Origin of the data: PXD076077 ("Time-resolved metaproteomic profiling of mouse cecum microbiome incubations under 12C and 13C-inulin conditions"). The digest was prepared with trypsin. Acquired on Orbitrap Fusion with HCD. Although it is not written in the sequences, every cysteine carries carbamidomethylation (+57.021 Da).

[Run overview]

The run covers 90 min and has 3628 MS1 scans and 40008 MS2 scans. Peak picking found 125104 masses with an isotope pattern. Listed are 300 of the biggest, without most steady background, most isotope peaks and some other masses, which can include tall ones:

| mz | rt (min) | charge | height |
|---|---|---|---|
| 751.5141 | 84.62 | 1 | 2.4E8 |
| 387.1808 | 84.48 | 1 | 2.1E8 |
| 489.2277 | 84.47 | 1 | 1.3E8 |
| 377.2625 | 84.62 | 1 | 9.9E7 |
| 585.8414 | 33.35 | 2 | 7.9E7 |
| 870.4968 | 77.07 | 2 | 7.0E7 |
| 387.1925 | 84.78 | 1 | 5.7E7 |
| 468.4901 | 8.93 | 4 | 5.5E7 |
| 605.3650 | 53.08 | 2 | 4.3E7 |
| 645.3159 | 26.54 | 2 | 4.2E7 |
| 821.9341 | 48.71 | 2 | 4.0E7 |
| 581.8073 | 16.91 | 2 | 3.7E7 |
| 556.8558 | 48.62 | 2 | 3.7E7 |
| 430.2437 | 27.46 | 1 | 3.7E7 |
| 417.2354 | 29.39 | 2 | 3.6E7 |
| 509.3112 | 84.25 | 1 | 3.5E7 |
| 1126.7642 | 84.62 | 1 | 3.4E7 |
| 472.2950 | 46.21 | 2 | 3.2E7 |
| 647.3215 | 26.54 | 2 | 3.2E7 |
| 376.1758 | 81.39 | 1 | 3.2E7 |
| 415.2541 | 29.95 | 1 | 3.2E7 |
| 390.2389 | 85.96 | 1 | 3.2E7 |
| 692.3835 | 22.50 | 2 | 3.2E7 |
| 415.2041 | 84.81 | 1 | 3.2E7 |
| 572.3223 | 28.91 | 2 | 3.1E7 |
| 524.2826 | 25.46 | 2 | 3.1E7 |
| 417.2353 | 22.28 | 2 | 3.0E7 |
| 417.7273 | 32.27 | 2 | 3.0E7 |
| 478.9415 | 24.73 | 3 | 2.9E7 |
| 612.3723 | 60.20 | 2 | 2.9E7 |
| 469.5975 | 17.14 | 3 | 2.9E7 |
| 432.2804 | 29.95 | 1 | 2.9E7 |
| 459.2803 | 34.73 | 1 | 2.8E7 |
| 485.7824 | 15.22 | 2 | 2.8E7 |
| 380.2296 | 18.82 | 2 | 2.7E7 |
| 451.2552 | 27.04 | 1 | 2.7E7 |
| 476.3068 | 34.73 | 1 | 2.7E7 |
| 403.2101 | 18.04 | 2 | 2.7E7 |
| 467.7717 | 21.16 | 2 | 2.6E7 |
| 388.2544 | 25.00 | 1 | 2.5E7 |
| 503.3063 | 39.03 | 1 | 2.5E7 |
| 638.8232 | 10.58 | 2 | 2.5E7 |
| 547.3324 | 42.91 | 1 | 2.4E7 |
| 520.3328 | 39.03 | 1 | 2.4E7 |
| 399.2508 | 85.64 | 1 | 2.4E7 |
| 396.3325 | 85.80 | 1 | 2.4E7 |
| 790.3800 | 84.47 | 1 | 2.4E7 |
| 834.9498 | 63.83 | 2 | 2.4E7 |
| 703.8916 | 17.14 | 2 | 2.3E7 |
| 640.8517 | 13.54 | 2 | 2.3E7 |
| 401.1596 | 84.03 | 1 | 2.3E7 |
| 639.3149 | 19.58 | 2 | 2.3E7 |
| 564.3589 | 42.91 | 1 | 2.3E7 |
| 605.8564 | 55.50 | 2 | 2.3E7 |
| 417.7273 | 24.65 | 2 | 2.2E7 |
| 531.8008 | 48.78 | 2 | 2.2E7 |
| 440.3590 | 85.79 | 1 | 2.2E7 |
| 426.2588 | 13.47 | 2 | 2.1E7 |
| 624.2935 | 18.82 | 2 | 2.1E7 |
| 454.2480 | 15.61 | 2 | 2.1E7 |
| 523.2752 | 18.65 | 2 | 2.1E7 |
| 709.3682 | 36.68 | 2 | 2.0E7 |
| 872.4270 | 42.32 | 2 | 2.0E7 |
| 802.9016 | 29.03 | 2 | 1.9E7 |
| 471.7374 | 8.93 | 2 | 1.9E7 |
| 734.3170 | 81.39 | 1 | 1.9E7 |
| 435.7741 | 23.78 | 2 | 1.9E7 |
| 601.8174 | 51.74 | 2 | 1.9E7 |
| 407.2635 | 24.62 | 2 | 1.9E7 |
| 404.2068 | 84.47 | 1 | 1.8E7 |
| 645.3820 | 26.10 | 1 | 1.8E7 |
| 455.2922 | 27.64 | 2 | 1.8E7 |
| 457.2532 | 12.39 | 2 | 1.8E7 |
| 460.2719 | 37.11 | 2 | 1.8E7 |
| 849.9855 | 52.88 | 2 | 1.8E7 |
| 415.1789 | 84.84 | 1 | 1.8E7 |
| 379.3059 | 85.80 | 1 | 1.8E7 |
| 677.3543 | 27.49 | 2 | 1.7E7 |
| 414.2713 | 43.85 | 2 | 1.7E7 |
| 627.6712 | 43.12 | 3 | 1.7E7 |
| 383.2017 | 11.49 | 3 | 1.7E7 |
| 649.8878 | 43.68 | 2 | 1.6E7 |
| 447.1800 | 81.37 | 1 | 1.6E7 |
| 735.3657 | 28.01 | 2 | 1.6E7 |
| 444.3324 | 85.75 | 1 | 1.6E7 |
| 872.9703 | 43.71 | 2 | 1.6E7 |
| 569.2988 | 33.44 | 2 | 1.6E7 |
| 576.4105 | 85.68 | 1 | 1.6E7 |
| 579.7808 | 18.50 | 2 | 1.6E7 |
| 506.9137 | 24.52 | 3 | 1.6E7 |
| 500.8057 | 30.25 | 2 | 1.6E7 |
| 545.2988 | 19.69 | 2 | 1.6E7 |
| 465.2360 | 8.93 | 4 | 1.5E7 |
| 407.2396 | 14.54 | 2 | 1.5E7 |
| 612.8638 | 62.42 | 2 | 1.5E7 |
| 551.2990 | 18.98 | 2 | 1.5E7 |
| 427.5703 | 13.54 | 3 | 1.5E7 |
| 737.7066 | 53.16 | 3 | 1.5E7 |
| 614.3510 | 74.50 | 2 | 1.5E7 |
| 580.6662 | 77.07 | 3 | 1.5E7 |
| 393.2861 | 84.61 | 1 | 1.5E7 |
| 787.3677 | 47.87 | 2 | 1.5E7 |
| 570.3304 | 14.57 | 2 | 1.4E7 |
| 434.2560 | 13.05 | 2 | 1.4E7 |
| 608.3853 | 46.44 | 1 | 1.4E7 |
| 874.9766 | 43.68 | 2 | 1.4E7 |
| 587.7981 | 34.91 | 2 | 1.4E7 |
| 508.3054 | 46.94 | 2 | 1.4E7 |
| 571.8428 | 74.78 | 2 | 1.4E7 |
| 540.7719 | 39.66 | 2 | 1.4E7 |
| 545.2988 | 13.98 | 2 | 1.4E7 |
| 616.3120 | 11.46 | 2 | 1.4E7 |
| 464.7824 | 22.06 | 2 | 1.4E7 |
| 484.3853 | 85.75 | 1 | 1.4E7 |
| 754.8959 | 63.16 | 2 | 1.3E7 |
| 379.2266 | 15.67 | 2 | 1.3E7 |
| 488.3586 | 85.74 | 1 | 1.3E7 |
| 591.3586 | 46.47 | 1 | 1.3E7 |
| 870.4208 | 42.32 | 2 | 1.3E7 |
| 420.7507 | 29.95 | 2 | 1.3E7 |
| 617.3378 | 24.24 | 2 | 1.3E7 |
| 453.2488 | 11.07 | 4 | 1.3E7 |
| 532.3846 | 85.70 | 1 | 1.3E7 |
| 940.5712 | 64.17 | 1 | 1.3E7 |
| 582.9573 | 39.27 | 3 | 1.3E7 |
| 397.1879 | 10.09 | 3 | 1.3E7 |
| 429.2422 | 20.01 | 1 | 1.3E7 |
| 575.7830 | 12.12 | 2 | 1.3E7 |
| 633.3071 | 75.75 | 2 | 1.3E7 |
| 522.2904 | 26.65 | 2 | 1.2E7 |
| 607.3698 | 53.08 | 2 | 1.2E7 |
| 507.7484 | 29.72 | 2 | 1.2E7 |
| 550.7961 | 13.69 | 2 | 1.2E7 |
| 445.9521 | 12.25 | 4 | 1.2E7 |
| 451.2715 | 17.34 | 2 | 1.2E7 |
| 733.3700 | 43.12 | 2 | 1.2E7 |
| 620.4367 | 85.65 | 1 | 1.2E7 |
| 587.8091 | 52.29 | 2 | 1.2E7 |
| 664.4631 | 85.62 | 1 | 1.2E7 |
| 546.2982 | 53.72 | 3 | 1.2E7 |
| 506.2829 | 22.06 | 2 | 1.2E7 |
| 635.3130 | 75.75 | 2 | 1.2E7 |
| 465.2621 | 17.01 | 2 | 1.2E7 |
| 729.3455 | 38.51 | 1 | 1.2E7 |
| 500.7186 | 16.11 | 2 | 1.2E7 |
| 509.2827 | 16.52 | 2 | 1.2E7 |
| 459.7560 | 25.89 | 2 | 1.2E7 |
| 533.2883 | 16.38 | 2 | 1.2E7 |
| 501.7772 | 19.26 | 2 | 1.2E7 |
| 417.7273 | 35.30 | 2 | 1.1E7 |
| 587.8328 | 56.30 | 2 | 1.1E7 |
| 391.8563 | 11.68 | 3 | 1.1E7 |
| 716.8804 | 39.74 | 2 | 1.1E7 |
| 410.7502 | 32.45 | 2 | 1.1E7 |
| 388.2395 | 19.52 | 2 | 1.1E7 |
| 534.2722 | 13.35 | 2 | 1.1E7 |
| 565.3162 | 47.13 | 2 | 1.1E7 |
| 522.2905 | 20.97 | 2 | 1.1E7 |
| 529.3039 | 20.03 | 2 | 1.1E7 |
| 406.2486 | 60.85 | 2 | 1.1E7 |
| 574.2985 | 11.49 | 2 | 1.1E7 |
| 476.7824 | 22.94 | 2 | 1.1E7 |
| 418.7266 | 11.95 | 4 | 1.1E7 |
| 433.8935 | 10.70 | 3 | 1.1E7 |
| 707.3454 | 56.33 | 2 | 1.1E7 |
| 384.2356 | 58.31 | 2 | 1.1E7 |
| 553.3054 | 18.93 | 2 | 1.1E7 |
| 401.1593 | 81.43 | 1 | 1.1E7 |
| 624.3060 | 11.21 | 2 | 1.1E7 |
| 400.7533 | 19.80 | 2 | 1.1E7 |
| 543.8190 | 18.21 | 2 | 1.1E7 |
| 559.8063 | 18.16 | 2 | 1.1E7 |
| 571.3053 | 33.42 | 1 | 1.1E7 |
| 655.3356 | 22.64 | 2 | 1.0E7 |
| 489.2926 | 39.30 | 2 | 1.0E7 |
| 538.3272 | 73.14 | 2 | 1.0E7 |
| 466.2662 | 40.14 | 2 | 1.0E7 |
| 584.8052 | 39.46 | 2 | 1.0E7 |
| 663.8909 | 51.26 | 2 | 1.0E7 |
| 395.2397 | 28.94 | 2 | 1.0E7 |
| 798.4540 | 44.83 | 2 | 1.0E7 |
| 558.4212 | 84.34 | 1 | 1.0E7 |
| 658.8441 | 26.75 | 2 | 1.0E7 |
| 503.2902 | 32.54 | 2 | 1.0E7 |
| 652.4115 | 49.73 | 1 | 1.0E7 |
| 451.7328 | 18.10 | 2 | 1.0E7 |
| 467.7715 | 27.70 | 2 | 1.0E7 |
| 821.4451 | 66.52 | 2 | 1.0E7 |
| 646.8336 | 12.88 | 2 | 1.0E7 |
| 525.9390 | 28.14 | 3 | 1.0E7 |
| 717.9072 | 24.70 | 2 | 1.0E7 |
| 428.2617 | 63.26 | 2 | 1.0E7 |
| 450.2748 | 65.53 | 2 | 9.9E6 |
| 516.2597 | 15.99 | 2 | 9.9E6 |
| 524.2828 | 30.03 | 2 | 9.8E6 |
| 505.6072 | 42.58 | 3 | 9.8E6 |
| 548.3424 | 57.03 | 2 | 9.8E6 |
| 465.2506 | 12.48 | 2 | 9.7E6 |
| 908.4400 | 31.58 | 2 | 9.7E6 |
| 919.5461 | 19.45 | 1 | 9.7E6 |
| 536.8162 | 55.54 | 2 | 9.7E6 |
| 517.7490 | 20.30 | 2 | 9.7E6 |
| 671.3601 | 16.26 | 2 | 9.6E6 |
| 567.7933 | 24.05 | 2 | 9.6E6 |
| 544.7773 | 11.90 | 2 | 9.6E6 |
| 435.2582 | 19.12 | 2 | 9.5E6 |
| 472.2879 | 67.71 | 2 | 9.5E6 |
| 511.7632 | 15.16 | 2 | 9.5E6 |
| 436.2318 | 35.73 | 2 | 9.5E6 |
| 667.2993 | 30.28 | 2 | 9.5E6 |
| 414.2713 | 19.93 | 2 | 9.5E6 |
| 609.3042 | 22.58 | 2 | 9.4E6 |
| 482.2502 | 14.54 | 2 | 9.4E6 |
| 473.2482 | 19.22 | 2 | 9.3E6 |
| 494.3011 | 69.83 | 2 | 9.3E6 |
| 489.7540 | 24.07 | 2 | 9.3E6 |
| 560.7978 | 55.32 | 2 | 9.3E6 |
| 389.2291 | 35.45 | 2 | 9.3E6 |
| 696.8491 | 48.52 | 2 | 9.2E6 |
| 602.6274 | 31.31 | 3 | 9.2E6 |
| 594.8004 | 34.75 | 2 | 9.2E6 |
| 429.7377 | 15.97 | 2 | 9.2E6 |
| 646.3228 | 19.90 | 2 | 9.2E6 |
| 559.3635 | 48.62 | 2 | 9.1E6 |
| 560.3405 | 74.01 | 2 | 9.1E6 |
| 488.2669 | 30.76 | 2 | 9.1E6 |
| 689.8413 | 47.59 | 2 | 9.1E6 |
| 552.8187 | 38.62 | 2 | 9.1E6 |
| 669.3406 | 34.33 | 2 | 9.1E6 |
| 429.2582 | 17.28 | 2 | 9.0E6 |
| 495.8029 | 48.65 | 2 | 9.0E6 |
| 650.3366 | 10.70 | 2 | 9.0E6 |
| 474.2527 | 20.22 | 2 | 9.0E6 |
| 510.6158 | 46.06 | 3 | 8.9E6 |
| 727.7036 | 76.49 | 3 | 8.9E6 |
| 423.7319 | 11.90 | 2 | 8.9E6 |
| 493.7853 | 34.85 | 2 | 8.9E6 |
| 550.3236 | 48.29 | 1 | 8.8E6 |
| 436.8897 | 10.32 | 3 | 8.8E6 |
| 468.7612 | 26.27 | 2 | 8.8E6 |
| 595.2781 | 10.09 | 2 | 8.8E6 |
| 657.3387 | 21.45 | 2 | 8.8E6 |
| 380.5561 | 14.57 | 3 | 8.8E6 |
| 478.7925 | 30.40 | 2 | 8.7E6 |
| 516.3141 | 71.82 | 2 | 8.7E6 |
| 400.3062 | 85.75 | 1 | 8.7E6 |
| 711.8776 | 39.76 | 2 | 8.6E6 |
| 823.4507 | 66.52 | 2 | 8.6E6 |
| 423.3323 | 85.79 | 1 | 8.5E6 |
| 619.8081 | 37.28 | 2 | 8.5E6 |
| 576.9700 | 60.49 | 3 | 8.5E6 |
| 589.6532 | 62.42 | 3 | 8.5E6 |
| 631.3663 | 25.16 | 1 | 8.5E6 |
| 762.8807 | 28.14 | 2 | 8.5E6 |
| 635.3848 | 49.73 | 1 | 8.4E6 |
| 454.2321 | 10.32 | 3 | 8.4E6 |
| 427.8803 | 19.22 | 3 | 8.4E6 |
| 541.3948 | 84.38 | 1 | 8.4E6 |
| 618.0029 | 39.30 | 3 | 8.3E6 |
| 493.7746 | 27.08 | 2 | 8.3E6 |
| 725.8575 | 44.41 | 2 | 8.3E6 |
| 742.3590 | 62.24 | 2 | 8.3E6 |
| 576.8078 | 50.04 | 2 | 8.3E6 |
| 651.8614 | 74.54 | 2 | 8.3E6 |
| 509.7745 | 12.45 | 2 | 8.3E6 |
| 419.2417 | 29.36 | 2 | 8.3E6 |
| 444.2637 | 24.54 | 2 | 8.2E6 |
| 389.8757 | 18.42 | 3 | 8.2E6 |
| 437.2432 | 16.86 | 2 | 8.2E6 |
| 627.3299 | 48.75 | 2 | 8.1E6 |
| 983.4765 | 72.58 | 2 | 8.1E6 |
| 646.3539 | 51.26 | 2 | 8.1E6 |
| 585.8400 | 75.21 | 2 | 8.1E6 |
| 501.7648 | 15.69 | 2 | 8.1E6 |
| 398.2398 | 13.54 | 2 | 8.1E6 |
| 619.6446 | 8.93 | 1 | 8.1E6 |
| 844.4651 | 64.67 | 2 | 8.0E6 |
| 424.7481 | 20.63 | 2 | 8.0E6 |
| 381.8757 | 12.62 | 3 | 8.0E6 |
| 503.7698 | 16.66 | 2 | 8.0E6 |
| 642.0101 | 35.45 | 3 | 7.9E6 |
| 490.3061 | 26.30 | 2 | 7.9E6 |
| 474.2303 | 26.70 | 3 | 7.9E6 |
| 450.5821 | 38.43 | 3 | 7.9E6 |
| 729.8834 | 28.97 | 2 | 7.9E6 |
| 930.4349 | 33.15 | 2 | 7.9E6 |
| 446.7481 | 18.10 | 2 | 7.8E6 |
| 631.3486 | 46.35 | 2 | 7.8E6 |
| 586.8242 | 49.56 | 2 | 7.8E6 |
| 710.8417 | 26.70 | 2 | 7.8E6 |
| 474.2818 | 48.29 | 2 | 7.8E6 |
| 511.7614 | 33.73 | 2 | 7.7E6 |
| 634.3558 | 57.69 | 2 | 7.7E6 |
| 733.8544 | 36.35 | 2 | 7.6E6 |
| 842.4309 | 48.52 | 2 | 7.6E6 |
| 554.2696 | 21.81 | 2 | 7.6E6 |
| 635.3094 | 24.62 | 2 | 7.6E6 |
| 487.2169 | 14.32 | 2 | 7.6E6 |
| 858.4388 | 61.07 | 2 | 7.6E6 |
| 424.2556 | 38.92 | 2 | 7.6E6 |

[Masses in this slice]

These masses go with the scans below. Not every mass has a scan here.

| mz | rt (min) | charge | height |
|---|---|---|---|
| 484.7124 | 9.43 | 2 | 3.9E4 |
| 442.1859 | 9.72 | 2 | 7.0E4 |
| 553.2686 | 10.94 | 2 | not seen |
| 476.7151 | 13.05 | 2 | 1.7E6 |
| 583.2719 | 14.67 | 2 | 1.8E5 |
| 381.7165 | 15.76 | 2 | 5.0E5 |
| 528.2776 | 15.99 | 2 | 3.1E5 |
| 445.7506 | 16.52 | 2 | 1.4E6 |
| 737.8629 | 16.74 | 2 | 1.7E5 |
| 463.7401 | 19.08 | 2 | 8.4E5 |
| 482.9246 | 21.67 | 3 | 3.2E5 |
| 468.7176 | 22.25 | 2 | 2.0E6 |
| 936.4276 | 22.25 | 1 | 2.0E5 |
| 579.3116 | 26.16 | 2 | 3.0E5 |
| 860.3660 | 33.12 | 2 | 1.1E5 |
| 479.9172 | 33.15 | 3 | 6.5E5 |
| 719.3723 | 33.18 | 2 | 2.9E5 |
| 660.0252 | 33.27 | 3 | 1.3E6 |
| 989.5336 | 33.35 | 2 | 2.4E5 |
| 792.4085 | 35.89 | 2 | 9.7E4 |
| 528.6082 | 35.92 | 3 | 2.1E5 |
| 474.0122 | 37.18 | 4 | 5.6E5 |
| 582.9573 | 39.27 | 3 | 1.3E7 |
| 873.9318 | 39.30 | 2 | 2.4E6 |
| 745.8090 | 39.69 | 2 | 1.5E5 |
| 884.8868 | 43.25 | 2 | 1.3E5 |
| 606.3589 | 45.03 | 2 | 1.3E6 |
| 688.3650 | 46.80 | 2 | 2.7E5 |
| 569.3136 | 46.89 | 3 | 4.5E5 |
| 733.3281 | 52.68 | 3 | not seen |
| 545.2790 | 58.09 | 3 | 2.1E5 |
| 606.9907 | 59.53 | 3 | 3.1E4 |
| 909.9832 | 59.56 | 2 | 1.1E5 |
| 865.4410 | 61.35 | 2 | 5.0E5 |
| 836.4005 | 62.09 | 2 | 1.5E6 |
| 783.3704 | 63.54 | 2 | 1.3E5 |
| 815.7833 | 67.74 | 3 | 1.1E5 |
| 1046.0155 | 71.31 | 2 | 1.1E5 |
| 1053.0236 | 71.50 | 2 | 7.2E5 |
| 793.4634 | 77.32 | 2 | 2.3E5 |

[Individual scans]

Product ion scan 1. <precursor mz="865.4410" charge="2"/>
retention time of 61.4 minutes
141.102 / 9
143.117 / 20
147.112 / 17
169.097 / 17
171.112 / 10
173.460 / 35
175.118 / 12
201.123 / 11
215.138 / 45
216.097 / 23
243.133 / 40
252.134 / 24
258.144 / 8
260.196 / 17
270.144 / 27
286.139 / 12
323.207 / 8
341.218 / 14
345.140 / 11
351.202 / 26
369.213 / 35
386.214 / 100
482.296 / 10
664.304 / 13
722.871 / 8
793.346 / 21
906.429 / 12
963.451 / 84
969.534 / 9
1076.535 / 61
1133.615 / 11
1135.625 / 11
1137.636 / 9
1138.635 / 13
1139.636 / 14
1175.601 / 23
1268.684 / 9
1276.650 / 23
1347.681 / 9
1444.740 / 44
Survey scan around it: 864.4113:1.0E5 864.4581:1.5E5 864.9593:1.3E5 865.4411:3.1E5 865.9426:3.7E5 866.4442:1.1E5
Fragment ions: y1+ (175.12); y3+ (386.21); y5+ (664.30); y6+ (793.35); y7+ (906.43); y8+ (963.45); y9+ (1076.54); y10+ (1175.60); y11+ (1276.65); y12+ (1347.68); y13+ (1444.74); y13++ (722.87); b3+ (286.14); a3+ (258.14); int. PA-CO (141.10); int. GI-CO (143.12); int. PA (169.10); int. GI (171.11); int. TV (201.12); int. IE-CO (215.14); int. IE (243.13); int. PAT-H2O (252.13); int. PAT (270.14); int. PATV (369.21); int. PATVI (482.30)
Best hit: DGIPATVIGIEYDPNR
Posterior probability: 0.99

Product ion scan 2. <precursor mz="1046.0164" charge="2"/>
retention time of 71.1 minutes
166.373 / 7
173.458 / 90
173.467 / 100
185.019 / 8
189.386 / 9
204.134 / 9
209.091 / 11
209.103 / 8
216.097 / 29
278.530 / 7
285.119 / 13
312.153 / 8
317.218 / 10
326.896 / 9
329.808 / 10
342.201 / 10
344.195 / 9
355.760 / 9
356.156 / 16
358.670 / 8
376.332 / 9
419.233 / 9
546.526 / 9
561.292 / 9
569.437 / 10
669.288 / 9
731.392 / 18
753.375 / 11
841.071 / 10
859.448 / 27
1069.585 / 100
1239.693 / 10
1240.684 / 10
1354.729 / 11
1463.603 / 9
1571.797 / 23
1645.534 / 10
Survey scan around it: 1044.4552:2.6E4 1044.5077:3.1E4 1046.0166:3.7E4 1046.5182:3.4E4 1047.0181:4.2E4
Fragment ions: y2+ (204.13); y3+ (317.22); y5+ (561.29); y7+ (731.39); y9+ (859.45); y11+ (1069.59); y13+ (1239.69); y14+ (1354.73)
Best hit: TQSAFSDDGLPIGAGLEDLGK
Posterior probability: 0.90

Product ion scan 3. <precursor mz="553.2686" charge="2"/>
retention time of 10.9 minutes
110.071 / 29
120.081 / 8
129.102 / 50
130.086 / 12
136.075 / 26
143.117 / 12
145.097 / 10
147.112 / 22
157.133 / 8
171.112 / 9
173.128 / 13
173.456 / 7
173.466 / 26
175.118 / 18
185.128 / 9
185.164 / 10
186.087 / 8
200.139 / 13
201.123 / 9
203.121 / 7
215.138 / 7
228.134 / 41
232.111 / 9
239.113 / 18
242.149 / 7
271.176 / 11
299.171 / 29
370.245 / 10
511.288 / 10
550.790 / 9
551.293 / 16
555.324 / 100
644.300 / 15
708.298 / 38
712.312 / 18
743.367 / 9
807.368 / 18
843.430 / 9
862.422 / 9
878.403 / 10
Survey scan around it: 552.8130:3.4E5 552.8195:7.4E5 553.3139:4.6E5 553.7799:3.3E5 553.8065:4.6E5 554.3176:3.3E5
Fragment ions: y1+ (147.11); y6+ (708.30); y7+ (807.37); y8+ (878.40); b3+ (228.13); b4+ (299.17); y1-H2O+ (129.10); y1-NH3+ (130.09); y6-CH4SO+ (644.30); y7-CH4SO+ (743.37); a3+ (200.14); a4+ (271.18); int. GLA (242.15)
Best hit: GGLAVGM[Oxidation]ENNK
Posterior probability: 0.90

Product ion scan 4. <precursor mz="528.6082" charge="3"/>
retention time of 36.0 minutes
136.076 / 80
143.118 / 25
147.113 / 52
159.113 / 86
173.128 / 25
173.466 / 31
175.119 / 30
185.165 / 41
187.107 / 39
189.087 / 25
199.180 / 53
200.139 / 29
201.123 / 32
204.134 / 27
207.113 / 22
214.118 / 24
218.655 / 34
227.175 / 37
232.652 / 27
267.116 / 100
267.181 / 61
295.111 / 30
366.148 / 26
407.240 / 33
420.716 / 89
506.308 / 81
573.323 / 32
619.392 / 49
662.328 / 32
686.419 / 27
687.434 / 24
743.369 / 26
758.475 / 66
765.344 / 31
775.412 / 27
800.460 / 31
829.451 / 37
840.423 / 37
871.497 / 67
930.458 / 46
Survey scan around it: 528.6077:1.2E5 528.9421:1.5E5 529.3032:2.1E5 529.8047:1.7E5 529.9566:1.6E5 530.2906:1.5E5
Fragment ions: y1+ (147.11); y7+ (765.34); b4+ (407.24); b5+ (506.31); b6+ (619.39)
Best hit: HGIVVLAEGVM[Oxidation]DAEK
Posterior probability: 0.90

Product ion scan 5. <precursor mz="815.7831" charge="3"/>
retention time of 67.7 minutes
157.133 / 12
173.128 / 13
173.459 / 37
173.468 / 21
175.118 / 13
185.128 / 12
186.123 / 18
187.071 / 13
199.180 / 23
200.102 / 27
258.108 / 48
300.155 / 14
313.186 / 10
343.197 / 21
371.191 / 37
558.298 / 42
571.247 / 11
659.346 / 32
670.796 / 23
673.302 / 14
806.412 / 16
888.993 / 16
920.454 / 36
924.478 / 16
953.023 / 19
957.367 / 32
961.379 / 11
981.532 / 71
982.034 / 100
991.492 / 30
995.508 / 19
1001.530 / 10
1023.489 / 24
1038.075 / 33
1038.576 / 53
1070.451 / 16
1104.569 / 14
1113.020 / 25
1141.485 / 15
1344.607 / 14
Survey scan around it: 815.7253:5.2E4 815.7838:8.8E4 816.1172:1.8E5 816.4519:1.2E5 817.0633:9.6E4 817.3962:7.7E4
Fragment ions: y16++ (888.99); y18++ (953.02); y19++ (981.53); y20++ (1038.08); b2+ (187.07); b3+ (258.11); b4+ (371.19); a4+ (343.20); int. DAL (300.16); int. ALQ (313.19); y19++ iso1 (982.03); y20++ iso1 (1038.58)
Best hit: ADALLGGATYSTADTVRPALQLIK
Posterior probability: 0.90

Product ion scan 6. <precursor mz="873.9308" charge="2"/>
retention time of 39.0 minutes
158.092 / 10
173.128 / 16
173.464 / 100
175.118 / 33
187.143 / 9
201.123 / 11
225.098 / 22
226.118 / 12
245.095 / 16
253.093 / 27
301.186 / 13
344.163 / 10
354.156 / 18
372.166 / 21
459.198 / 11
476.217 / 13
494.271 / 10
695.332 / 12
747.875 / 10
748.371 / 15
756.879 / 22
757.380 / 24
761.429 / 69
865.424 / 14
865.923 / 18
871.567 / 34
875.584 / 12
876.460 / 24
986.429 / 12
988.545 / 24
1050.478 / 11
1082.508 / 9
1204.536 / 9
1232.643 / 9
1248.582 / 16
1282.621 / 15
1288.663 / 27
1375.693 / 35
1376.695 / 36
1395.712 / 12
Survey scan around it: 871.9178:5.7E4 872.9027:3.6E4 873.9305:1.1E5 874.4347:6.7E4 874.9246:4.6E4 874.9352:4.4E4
Fragment ions: y1+ (175.12); y4+ (494.27); y7+ (761.43); y8+ (876.46); y12+ (1288.66); y13+ (1375.69); y14++ (756.88); b3+ (372.17); b4+ (459.20); b9+ (986.43); y1-NH3+ (158.09); y14-H2O++ (747.88); y14-NH3++ (748.37); b3-H2O+ (354.16); prec-NH3++ (865.42); int. SH (225.10); y14++ iso1 (757.38); prec-NH3++ iso1 (865.92); y13+ iso1 (1376.70)
Best hit: FSHSGNQLDGPITAFR
Posterior probability: 0.90

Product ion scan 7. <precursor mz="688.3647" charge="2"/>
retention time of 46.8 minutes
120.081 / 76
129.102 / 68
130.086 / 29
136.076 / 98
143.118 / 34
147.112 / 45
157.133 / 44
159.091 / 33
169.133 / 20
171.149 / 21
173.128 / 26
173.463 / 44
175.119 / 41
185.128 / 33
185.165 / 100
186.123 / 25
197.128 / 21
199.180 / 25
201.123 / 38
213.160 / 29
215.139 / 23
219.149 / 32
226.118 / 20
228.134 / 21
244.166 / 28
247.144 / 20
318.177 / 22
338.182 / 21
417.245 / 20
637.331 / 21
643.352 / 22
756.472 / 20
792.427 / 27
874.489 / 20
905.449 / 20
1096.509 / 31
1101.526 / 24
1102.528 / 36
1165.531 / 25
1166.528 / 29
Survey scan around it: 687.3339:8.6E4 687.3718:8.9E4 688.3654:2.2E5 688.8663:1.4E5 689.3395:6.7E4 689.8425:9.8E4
Fragment ions: y1+ (147.11); y3+ (318.18); y4+ (417.25); y7+ (792.43); b2+ (185.13); y1-H2O+ (129.10); y1-NH3+ (130.09); y2-H2O+ (186.12); a2+ (157.13); immonium F (120.08)
Best hit: LAGDQVDLFVNGK
Posterior probability: 0.90

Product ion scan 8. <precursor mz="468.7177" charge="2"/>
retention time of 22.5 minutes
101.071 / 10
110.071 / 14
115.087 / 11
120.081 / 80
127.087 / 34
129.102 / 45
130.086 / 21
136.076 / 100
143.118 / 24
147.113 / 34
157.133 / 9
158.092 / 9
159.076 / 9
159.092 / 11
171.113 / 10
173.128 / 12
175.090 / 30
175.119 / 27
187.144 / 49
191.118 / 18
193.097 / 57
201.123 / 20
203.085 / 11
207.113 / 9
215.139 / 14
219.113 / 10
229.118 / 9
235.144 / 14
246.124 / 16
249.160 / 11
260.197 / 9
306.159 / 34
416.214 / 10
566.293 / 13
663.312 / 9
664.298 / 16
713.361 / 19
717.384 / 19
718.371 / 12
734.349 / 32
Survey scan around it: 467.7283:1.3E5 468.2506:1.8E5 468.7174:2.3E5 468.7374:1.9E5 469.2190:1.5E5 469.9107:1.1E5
Fragment ions: y1+ (175.12); y2+ (306.16); y5+ (663.31); y6+ (734.35); b2+ (203.09); y1-NH3+ (158.09); a2+ (175.09); a3+ (246.12)
Best hit: AMAEIDMR
Posterior probability: 0.95

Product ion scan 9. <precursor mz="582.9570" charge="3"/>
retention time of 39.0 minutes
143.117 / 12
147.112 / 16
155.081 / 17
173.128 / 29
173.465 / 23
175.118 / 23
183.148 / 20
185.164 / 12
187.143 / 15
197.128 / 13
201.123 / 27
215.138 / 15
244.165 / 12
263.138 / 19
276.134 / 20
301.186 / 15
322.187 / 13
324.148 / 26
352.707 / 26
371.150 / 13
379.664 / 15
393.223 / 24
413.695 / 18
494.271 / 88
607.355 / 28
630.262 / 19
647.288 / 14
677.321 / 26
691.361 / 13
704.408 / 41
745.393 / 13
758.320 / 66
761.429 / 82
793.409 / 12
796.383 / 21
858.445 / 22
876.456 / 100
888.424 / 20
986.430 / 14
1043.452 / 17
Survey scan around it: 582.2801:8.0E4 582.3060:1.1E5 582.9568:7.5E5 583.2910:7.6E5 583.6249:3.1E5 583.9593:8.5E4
The same neutral mass as scan 6, at another charge and at about the same time. Shared peaks include that scan's b9+, y1+, y4+, y7+ and y8+.
Fragment ions: y1+ (175.12); y2+ (322.19); y3+ (393.22); y4+ (494.27); y5+ (607.36); y6+ (704.41); y6++ (352.71); y7+ (761.43); y8+ (876.46); b6+ (630.26); b7+ (758.32); b7++ (379.66); b9+ (986.43); b10+ (1043.45); y8-H2O+ (858.45); b7-NH3++ (371.15); int. GP (155.08); int. IT-CO (187.14); int. IT-H2O (197.13); int. IT (215.14)
Best hit: FSHSGNQLDGPITAFR
Posterior probability: 0.99

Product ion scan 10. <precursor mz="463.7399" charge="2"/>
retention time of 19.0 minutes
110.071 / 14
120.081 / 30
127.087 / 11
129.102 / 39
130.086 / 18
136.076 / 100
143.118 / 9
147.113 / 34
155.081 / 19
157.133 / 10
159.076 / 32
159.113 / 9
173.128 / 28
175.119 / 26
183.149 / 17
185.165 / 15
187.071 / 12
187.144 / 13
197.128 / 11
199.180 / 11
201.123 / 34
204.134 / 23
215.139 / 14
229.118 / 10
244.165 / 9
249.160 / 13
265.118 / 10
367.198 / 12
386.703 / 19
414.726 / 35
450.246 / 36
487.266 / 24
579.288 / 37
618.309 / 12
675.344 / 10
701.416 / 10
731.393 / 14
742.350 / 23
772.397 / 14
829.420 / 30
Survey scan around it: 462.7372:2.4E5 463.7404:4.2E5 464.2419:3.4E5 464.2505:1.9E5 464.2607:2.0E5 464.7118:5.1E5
Fragment ions: -
Best hit: not identified

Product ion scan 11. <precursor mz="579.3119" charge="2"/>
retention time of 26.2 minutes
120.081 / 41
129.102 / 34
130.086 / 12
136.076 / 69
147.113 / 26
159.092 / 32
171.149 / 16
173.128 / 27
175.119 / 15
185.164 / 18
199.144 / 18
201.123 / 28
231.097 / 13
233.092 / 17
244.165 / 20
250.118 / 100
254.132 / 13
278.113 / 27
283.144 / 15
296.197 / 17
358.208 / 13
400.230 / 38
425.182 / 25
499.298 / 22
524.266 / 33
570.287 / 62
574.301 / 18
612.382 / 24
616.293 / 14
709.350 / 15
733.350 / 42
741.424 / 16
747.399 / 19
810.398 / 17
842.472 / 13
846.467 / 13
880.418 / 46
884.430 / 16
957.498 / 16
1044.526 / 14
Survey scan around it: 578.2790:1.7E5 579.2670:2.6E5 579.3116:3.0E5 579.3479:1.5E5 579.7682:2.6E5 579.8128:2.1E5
Fragment ions: y1+ (175.12); y4+ (400.23); y5+ (499.30); y6+ (612.38); y7+ (741.42); y8+ (842.47); y9+ (957.50); y10+ (1044.53); b2+ (201.12); a2+ (173.13)
Best hit: ISDTEIVPGAR
Posterior probability: 0.99
Likely co-fragmented peptide: NYFYPDNPK, 2+, precursor 579.27. Ions: y1+ (147.11); y2+ (244.17); b2+ (278.11); y3+ (358.21); b3+ (425.18); y5+ (570.29); y6+ (733.35); y7+ (880.42)

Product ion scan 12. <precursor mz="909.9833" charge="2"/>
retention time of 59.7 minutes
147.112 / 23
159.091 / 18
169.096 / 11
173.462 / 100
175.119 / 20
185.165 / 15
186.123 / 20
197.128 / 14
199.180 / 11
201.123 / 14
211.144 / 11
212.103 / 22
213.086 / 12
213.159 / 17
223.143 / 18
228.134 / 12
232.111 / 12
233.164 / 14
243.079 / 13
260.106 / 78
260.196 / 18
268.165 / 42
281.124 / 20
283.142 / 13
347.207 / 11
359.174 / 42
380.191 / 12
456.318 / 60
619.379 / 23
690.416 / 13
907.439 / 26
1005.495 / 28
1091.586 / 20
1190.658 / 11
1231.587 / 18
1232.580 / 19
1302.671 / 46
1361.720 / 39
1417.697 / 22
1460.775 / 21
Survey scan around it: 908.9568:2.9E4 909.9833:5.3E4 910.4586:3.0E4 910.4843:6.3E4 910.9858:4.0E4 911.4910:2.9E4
Fragment ions: y1+ (147.11); y2+ (260.20); y4+ (456.32); y5+ (619.38); y6+ (690.42); y10+ (1091.59); y11+ (1190.66); y14+ (1361.72); y15+ (1460.78); b2+ (260.11); b3+ (359.17); a2+ (232.11)
Best hit: VCVVGGGVGCAIAYPVLK
Posterior probability: 0.99

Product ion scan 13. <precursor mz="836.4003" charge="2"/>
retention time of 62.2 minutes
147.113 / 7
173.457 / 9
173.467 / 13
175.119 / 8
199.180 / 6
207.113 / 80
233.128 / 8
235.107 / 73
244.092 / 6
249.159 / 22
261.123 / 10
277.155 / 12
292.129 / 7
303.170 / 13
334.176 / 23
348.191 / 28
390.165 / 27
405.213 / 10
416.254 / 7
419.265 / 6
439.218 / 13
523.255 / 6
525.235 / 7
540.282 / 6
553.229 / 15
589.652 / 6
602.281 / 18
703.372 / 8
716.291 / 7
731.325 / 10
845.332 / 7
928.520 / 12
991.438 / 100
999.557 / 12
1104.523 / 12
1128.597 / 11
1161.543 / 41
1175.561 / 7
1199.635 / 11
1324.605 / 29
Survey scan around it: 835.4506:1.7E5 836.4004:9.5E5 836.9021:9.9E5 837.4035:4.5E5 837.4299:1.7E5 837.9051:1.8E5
Fragment ions: y1+ (147.11); y3+ (439.22); y4+ (602.28); y5+ (731.33); y7+ (991.44); y8+ (1104.52); y9+ (1161.54); y10+ (1324.61); b2+ (235.11); b3+ (348.19); a2+ (207.11); int. PY-CO (233.13); int. YI-CO (249.16); int. PY (261.12); int. YI (277.16); int. IYG (334.18); int. PYE (390.17); int. PYEY (553.23); int. PYEYY (716.29); int. PYEYYE (845.33)
Best hit: AYIYGLPYEYYEK
Posterior probability: 0.99

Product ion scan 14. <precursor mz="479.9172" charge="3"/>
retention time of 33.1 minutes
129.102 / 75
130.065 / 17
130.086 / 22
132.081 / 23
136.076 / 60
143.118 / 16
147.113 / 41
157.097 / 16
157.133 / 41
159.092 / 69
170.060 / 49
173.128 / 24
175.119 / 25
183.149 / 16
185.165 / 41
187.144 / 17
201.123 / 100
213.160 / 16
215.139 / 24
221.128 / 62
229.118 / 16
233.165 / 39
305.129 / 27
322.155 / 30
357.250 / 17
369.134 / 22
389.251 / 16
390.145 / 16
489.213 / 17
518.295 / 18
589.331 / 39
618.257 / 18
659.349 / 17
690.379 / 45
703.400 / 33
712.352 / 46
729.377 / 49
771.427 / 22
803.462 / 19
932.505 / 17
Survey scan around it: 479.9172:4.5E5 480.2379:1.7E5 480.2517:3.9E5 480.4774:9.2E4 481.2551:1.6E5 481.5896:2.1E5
Fragment ions: y1+ (147.11); y3+ (389.25); y4+ (518.30); y5+ (589.33); y6+ (690.38); y7+ (803.46); y8+ (932.51); y1-H2O+ (129.10); y1-NH3+ (130.09); a2+ (322.16); immonium Y (136.08); immonium W (159.09)
Best hit: WYGVELTAENKK
Posterior probability: 0.99

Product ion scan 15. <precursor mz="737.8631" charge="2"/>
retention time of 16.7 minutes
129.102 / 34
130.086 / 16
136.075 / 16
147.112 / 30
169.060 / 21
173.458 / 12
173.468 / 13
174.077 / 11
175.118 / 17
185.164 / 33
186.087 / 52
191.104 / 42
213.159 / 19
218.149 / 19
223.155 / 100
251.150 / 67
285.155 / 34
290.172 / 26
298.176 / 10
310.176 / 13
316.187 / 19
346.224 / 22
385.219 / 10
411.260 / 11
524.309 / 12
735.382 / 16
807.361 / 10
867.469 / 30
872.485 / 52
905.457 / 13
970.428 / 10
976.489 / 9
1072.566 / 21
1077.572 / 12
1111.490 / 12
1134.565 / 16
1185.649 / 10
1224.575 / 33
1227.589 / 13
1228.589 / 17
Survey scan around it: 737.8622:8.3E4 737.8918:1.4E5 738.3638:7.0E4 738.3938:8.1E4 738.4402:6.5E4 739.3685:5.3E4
Fragment ions: y1+ (147.11); y2+ (218.15); y9+ (1111.49); y10+ (1224.58); b2+ (251.15); y1-H2O+ (129.10); y1-NH3+ (130.09); b3-H2O+ (346.22); a2+ (223.16); immonium Y (136.08)
Best hit: HILQDTYQEEAK
Posterior probability: 0.80
Other contenders: another sequence or form (0.20)

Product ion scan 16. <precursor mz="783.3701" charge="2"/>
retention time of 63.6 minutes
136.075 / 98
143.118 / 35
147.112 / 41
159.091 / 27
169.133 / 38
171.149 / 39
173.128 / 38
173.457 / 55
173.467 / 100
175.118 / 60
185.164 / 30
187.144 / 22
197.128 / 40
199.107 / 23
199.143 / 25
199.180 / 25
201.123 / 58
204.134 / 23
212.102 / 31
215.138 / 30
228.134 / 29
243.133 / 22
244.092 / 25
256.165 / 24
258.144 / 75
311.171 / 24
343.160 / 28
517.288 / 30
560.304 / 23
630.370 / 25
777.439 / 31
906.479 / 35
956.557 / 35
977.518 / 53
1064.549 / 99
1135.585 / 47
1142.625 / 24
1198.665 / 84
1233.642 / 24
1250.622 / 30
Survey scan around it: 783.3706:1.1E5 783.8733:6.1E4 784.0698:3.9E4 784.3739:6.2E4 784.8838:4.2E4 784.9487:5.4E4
Fragment ions: y1+ (175.12); y4+ (517.29); y5+ (630.37); y6+ (777.44); y7+ (906.48); y8+ (977.52); y9+ (1064.55); y10+ (1135.59); y11+ (1250.62); immonium W (159.09)
Best hit: GGSNDASAEFLGWVR
Posterior probability: 0.99

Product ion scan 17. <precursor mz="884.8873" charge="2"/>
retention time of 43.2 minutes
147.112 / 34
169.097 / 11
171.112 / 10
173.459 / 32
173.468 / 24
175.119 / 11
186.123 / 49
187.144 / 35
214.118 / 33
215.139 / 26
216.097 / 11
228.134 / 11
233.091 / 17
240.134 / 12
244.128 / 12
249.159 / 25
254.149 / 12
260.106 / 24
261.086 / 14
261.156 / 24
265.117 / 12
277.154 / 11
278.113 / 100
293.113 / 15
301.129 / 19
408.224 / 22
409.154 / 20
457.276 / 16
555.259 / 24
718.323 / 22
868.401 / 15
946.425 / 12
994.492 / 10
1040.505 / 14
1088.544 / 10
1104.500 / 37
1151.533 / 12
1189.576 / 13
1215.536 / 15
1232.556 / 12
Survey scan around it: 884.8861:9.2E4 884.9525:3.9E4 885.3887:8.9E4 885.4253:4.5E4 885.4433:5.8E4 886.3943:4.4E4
Fragment ions: y1+ (147.11); y2+ (261.16); y3+ (408.22); y4+ (555.26); y5+ (718.32); y7+ (946.43); y9+ (1104.50); y10+ (1232.56); b2+ (278.11); b3+ (409.15); y2-NH3+ (244.13); y9-CH4SO+ (1040.51); y10-NH3+ (1215.54); b2-H2O+ (260.11); b2-NH3+ (261.09); int. IY-CO (249.16); int. IY (277.15)
Best hit: YNMQQGTDIYM[Oxidation]FNK
Posterior probability: 0.99

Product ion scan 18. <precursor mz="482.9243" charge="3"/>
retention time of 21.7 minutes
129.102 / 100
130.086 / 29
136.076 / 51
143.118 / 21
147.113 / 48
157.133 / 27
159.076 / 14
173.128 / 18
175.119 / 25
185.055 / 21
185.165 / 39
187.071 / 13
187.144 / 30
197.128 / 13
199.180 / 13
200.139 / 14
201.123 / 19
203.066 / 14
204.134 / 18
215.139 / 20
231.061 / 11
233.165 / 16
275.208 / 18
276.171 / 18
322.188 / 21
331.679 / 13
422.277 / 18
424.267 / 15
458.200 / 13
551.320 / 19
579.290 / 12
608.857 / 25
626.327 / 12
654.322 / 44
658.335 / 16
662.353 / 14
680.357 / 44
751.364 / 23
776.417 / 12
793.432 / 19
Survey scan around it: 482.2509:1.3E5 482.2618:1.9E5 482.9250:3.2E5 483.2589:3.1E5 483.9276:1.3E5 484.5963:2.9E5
Fragment ions: y1+ (147.11); y2+ (275.21); y3+ (422.28); y4+ (551.32); y5+ (680.36); y10++ (608.86); b2+ (231.06); b4+ (458.20); b6+ (654.32); y1-H2O+ (129.10); y1-NH3+ (130.09); y5-H2O+ (662.35); y5-H2O++ (331.68); y6-NH3+ (776.42); a2+ (203.07); a6+ (626.33); int. ARPV (424.27)
Best hit: DDARPVIEEFKK
Posterior probability: 0.99

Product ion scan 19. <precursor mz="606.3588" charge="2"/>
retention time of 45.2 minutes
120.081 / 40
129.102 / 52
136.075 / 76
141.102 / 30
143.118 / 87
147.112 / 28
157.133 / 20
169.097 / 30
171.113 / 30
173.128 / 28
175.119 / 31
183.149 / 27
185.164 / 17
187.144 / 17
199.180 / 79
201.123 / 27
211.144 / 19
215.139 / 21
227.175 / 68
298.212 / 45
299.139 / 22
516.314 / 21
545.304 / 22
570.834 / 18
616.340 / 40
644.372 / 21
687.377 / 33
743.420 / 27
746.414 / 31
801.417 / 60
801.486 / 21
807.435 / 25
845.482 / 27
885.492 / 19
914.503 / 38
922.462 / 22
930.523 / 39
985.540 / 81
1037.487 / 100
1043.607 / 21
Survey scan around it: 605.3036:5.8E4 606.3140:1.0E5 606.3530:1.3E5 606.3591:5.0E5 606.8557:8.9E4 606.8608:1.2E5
Fragment ions: y1+ (175.12); y5+ (545.30); y6+ (616.34); y7+ (687.38); y8+ (801.42); y9+ (914.50); y10+ (985.54); b2+ (227.18); b3+ (298.21); a2+ (199.18)
Best hit: ILALNAAVEAAR
Posterior probability: 0.99

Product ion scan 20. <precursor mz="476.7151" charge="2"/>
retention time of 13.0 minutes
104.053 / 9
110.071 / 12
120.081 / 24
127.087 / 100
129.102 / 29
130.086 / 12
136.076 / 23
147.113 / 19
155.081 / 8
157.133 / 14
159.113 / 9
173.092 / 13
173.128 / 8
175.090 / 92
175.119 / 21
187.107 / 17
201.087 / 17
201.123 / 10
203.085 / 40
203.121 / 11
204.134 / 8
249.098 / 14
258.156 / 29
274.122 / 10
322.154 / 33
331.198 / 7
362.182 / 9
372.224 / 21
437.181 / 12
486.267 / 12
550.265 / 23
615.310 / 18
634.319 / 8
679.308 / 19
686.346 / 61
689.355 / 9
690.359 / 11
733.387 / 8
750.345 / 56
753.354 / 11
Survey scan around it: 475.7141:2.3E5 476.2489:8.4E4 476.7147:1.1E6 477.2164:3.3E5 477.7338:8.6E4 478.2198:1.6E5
Compared with scan 8, this peptide measures about 15.99 Da heavier. Recurring here: that scan's b2+ and y1+. Moved by the same mass: that scan's y2+ to 322.15, y5+ to 679.31, y6+ to 750.35.
Fragment ions: y1+ (175.12); y2+ (322.15); y3+ (437.18); y4+ (550.27); y5+ (679.31); y6+ (750.35); b2+ (203.09); b3+ (274.12); y2-CH4SO+ (258.16); y4-CH4SO+ (486.27); y5-CH4SO+ (615.31); y6-CH4SO+ (686.35); a2+ (175.09); immonium M (104.05)
Best hit: AMAEIDM[Oxidation]R
Posterior probability: 0.99

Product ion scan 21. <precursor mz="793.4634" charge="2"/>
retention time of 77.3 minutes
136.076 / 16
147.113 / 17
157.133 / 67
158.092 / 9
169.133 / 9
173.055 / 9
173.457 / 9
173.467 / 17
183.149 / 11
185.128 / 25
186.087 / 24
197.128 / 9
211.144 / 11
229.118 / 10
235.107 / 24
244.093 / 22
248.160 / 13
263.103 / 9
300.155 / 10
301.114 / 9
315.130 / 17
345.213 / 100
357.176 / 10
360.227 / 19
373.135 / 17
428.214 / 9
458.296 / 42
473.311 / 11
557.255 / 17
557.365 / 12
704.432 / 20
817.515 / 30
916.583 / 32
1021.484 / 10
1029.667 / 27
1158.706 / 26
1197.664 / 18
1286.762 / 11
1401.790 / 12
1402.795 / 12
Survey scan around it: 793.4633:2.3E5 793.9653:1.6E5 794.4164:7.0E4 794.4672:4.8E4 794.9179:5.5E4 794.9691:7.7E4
Fragment ions: y1+ (147.11); y2+ (248.16); y3+ (345.21); y4+ (458.30); y5+ (557.37); y6+ (704.43); y7+ (817.52); y8+ (916.58); y9+ (1029.67); y10+ (1158.71); y12+ (1286.76); y13+ (1401.79); b2+ (185.13); b3+ (300.16); b4+ (357.18); b5+ (428.21); b6+ (557.26); a2+ (157.13); int. DG (173.06); int. LP-CO (183.15); int. LP (211.14); int. LD (229.12); int. DGA (244.09); int. VLF (360.23); int. DGAE (373.14); int. IVLF (473.31); y13+ iso1 (1402.80)
Best hit: ALDGAEIVLFVLPTK
Posterior probability: 0.99

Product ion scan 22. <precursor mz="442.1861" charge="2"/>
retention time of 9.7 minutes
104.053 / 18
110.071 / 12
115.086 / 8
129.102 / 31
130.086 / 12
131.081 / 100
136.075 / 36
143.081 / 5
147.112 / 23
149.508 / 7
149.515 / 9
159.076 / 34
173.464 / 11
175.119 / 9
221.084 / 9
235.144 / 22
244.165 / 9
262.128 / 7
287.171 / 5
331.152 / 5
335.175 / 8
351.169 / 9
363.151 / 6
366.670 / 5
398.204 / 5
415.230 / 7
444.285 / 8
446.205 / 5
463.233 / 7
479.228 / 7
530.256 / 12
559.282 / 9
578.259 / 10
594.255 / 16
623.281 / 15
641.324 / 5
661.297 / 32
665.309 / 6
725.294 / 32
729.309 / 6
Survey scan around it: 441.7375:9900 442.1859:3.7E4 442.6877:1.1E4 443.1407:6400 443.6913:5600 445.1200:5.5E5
Fragment ions: y1+ (147.11); y3+ (335.18); y4+ (463.23); y5+ (578.26); y6+ (725.29); y6++ (363.15); b2+ (159.08); y1-H2O+ (129.10); y1-NH3+ (130.09); y4-NH3+ (446.21); y6-CH4SO+ (661.30); y6-CH4SO++ (331.15); a2+ (131.08); immonium M (104.05)
Best hit: SAM[Oxidation]DQGMK
Posterior probability: 0.85
Other contenders: SAMDQGM[Oxidation]K (0.10)

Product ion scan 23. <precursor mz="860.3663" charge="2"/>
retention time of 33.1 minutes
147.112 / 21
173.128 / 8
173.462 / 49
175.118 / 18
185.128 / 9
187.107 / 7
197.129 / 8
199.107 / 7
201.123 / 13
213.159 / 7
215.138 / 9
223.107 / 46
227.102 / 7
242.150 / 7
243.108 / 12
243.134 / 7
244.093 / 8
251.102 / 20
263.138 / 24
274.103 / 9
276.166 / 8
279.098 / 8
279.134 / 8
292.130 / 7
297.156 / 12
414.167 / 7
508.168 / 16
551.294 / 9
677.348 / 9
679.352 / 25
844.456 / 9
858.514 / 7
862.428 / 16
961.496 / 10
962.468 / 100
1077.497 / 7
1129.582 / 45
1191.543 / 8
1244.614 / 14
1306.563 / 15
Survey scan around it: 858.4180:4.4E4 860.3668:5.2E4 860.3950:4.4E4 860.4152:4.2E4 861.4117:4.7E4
Fragment ions: y1+ (175.12); y2+ (276.17); y4+ (551.29); y6+ (679.35); y9+ (962.47); y10+ (1077.50); y11+ (1191.54); y12+ (1306.56); b2+ (251.10); b3+ (414.17); a2+ (223.11); int. GEG (244.09); int. YD (279.10); int. YDND (508.17)
Best hit: SYYDNDPGEGAFQTR
Posterior probability: 0.99

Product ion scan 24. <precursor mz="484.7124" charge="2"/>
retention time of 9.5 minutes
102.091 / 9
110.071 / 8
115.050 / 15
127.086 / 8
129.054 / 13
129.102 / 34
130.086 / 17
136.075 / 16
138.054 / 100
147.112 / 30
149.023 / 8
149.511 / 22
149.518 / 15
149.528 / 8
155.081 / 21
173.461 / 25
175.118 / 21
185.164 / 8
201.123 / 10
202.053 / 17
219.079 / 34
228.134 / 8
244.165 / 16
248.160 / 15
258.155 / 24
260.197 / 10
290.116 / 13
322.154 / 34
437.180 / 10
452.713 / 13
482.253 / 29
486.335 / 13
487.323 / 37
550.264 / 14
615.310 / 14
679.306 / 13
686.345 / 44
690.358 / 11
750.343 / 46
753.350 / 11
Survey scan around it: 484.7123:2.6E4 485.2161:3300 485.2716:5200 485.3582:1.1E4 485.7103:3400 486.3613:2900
Relative to scan 20, this peptide measures about 15.99 Da heavier. Shared peaks include that scan's y1+, y2+, y3+, y4+, y5+ and y6+. Shifted by that mass: that scan's b2+ to 219.08, b3+ to 290.12.
Fragment ions: y1+ (175.12); y2+ (322.15); y3+ (437.18); y4+ (550.26); y5+ (679.31); y6+ (750.34); b2+ (219.08); b3+ (290.12); y2-CH4SO+ (258.16); y5-CH4SO+ (615.31); y6-CH4SO+ (686.35); b2-CH4SO+ (155.08); prec-CH4SO++ (452.71)
Best hit: AM[Oxidation]AEIDM[Oxidation]R
Posterior probability: 0.99

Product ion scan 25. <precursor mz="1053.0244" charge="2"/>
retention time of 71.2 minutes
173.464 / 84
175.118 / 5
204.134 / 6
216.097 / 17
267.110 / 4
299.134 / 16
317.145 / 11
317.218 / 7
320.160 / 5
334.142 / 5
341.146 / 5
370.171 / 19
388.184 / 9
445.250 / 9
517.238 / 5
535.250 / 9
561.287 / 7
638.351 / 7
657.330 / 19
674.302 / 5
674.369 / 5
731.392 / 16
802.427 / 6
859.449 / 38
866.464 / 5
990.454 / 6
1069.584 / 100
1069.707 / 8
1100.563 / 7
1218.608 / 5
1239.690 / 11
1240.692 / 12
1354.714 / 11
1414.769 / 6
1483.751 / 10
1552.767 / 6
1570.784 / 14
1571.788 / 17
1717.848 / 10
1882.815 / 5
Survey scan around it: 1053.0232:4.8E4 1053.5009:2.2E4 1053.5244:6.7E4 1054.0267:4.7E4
Fragment ions: -
Best hit: unidentified

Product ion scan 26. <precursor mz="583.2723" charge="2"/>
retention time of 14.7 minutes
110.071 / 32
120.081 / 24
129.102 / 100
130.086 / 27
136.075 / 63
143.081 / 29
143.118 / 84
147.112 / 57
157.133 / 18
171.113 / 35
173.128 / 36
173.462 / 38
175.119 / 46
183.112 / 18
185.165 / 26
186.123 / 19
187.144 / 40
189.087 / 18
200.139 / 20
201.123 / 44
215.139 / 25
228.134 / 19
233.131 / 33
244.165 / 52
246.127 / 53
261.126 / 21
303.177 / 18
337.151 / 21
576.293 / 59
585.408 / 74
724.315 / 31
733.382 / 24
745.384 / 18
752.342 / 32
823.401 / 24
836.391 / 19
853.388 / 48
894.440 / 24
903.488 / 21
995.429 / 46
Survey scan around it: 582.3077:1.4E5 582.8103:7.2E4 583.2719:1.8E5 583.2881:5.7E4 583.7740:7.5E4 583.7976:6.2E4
Fragment ions: y1+ (147.11); y2+ (244.17); y6+ (724.32); y9+ (995.43); b2+ (171.11); y1-H2O+ (129.10); y1-NH3+ (130.09); a2+ (143.12); immonium Y (136.08)
Best hit: AVDGVYDSDPK
Posterior probability: 0.90

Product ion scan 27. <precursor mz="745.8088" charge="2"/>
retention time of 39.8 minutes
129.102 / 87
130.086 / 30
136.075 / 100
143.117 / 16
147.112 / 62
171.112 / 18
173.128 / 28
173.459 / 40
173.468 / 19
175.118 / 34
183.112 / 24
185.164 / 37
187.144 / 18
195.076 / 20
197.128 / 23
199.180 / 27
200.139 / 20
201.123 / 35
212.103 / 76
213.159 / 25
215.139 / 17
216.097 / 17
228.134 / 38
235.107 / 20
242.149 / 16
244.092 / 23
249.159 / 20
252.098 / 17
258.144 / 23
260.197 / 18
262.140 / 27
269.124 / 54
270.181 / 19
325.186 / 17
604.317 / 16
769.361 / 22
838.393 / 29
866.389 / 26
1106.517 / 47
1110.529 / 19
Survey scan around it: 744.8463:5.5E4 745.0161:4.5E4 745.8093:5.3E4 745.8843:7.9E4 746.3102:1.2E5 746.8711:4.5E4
Fragment ions: y1+ (147.11); y2+ (262.14); y7+ (838.39); b3+ (244.09); y1-H2O+ (129.10); y1-NH3+ (130.09); a3+ (216.10); immonium Y (136.08)
Best hit: GDADFM[Oxidation]DYANIDK
Posterior probability: 0.90

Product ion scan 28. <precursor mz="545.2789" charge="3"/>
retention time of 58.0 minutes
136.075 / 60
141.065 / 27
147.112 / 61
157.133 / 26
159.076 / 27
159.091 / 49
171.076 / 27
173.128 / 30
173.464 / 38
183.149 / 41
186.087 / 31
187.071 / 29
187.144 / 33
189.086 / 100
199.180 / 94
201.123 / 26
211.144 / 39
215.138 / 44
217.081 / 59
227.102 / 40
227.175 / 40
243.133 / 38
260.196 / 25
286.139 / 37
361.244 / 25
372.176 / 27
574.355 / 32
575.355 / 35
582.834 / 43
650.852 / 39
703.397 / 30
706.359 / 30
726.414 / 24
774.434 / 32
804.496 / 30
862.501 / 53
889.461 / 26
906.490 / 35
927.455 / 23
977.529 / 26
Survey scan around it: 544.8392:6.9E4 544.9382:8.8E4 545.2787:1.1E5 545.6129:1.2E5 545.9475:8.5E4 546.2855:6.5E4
Fragment ions: y1+ (147.11); y2+ (260.20); y3+ (361.24); y5+ (574.36); y6+ (703.40); y7+ (774.43); y8+ (889.46); b2+ (186.09); immonium Y (136.08); immonium W (159.09)
Best hit: ANPLYWDAENVTIK
Posterior probability: 0.99

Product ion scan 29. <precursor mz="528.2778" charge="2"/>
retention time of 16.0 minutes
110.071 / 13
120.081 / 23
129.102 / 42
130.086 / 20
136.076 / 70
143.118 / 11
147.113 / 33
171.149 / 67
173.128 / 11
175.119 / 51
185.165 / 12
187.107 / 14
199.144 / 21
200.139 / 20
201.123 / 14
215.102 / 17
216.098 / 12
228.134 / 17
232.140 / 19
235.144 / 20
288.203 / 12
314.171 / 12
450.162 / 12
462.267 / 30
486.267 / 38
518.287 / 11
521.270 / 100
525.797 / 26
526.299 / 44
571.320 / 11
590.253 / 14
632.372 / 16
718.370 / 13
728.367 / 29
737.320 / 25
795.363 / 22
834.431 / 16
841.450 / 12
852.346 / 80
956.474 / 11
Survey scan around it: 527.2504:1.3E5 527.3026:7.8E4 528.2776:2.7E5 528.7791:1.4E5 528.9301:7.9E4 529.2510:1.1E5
Fragment ions: y1+ (175.12); y4+ (486.27); y6+ (728.37); y7+ (841.45); y8+ (956.47); b2+ (215.10); a2+ (187.11)
Best hit: VDINQPVDR
Posterior probability: 0.90

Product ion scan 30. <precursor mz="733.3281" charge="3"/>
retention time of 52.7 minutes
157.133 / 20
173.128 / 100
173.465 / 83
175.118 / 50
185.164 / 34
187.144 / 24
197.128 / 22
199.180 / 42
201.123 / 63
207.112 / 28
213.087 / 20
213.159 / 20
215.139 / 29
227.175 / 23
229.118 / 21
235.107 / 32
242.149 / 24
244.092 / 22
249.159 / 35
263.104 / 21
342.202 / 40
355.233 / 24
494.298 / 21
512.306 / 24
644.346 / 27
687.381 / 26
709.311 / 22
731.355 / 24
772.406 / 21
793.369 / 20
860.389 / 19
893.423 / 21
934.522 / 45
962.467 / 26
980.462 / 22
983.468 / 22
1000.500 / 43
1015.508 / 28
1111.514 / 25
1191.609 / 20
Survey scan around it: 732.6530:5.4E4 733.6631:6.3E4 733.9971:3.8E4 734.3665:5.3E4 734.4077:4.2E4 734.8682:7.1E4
Fragment ions: y6+ (731.36); y7+ (860.39)
Best hit: FCEHYYPDLIEHLSSCK
Posterior probability: 0.60
Other contenders: another sequence or form (0.40)

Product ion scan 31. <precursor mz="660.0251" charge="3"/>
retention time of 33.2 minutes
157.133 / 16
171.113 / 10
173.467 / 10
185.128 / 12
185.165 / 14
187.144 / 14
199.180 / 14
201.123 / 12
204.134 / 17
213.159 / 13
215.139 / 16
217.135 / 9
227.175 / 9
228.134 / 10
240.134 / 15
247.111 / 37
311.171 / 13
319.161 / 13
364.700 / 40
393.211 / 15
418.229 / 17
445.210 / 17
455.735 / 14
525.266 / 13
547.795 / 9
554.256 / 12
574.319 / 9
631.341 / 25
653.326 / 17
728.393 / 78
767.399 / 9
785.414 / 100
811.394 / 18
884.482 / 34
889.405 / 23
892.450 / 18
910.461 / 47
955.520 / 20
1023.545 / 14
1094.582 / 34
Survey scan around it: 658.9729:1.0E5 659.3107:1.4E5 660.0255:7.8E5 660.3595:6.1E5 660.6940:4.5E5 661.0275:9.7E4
Fragment ions: y2+ (204.13); y3+ (319.16); y4+ (418.23); y6+ (574.32); y7+ (631.34); y8+ (728.39); y8++ (364.70); y9+ (785.41); y9++ (393.21); y10+ (884.48); y11+ (955.52); b7+ (811.39); b8+ (910.46); b8++ (455.74); b9+ (1023.55); b10+ (1094.58); b10++ (547.80); y9-H2O+ (767.40); b2-H2O+ (240.13); b8-H2O+ (892.45); int. IA-CO (157.13); int. AV (171.11); int. IA (185.13); int. VI-CO (185.17); int. VI (213.16); int. AVG (228.13); int. VGPG (311.17); int. PGGVVD (525.27); int. PQQAE (554.26); int. PQQAEV (653.33)
Best hit: EKPQQAEVIAVGPGGVVDGK
Posterior probability: 0.99

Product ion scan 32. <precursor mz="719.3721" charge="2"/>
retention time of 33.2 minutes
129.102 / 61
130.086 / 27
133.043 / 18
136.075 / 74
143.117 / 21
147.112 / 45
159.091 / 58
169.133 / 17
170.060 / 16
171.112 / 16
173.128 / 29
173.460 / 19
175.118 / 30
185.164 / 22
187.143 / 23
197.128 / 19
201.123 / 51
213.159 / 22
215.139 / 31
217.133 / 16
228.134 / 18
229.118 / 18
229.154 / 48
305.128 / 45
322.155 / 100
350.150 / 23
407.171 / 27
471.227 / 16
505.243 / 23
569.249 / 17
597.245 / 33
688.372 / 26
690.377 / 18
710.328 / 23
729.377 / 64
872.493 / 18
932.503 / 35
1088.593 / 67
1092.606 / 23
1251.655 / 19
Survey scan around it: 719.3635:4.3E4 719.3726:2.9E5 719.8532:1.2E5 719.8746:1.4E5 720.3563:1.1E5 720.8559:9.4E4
Same neutral mass as scan 14, at another charge and at about the same time. Shared peaks include that scan's y1+, y6+ and y8+.
Fragment ions: y1+ (147.11); y6+ (690.38); y8+ (932.50); y10+ (1088.59); y11+ (1251.66); b2+ (350.15); b3+ (407.17); y1-H2O+ (129.10); y1-NH3+ (130.09); a2+ (322.16); immonium Y (136.08); immonium W (159.09)
Best hit: WYGVELTAENKK
Posterior probability: 0.99

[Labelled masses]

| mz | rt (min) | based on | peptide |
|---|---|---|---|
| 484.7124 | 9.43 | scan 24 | AM[Oxidation]AEIDM[Oxidation]R |
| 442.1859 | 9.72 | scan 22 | SAM[Oxidation]DQGMK (site uncertain) |
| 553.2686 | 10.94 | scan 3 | GGLAVGM[Oxidation]ENNK |
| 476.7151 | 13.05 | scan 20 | AMAEIDM[Oxidation]R |
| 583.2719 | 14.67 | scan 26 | AVDGVYDSDPK |
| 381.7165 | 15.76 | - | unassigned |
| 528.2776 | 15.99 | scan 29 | VDINQPVDR |
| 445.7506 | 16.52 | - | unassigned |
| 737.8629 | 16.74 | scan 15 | HILQDTYQEEAK (uncertain) |
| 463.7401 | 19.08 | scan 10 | unassigned |
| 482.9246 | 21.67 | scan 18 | DDARPVIEEFKK |
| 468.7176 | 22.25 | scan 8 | AMAEIDMR |
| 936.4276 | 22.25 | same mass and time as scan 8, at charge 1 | AMAEIDMR |
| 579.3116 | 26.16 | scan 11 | ISDTEIVPGAR |
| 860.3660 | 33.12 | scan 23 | SYYDNDPGEGAFQTR |
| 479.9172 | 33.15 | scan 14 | WYGVELTAENKK |
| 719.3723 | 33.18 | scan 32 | WYGVELTAENKK |
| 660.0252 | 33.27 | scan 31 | EKPQQAEVIAVGPGGVVDGK |
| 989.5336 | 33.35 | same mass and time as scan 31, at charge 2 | EKPQQAEVIAVGPGGVVDGK |
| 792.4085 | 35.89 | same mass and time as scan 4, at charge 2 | HGIVVLAEGVM[Oxidation]DAEK |
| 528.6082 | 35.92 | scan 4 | HGIVVLAEGVM[Oxidation]DAEK |
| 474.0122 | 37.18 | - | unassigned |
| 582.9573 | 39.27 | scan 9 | FSHSGNQLDGPITAFR |
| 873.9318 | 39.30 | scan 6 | FSHSGNQLDGPITAFR |
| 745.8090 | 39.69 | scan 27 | GDADFM[Oxidation]DYANIDK |
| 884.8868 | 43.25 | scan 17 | YNMQQGTDIYM[Oxidation]FNK |
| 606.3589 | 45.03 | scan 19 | ILALNAAVEAAR |
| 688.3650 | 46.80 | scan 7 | LAGDQVDLFVNGK |
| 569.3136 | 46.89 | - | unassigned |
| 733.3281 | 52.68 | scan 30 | FCEHYYPDLIEHLSSCK (uncertain) |
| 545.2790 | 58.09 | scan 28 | ANPLYWDAENVTIK |
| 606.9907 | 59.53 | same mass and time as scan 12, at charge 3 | VCVVGGGVGCAIAYPVLK |
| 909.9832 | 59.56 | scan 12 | VCVVGGGVGCAIAYPVLK |
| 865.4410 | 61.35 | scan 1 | DGIPATVIGIEYDPNR |
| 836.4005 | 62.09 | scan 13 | AYIYGLPYEYYEK |
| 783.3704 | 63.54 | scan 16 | GGSNDASAEFLGWVR |
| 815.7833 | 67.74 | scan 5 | ADALLGGATYSTADTVRPALQLIK |
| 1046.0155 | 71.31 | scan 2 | TQSAFSDDGLPIGAGLEDLGK |
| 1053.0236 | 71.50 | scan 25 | unassigned |
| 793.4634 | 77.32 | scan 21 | ALDGAEIVLFVLPTK |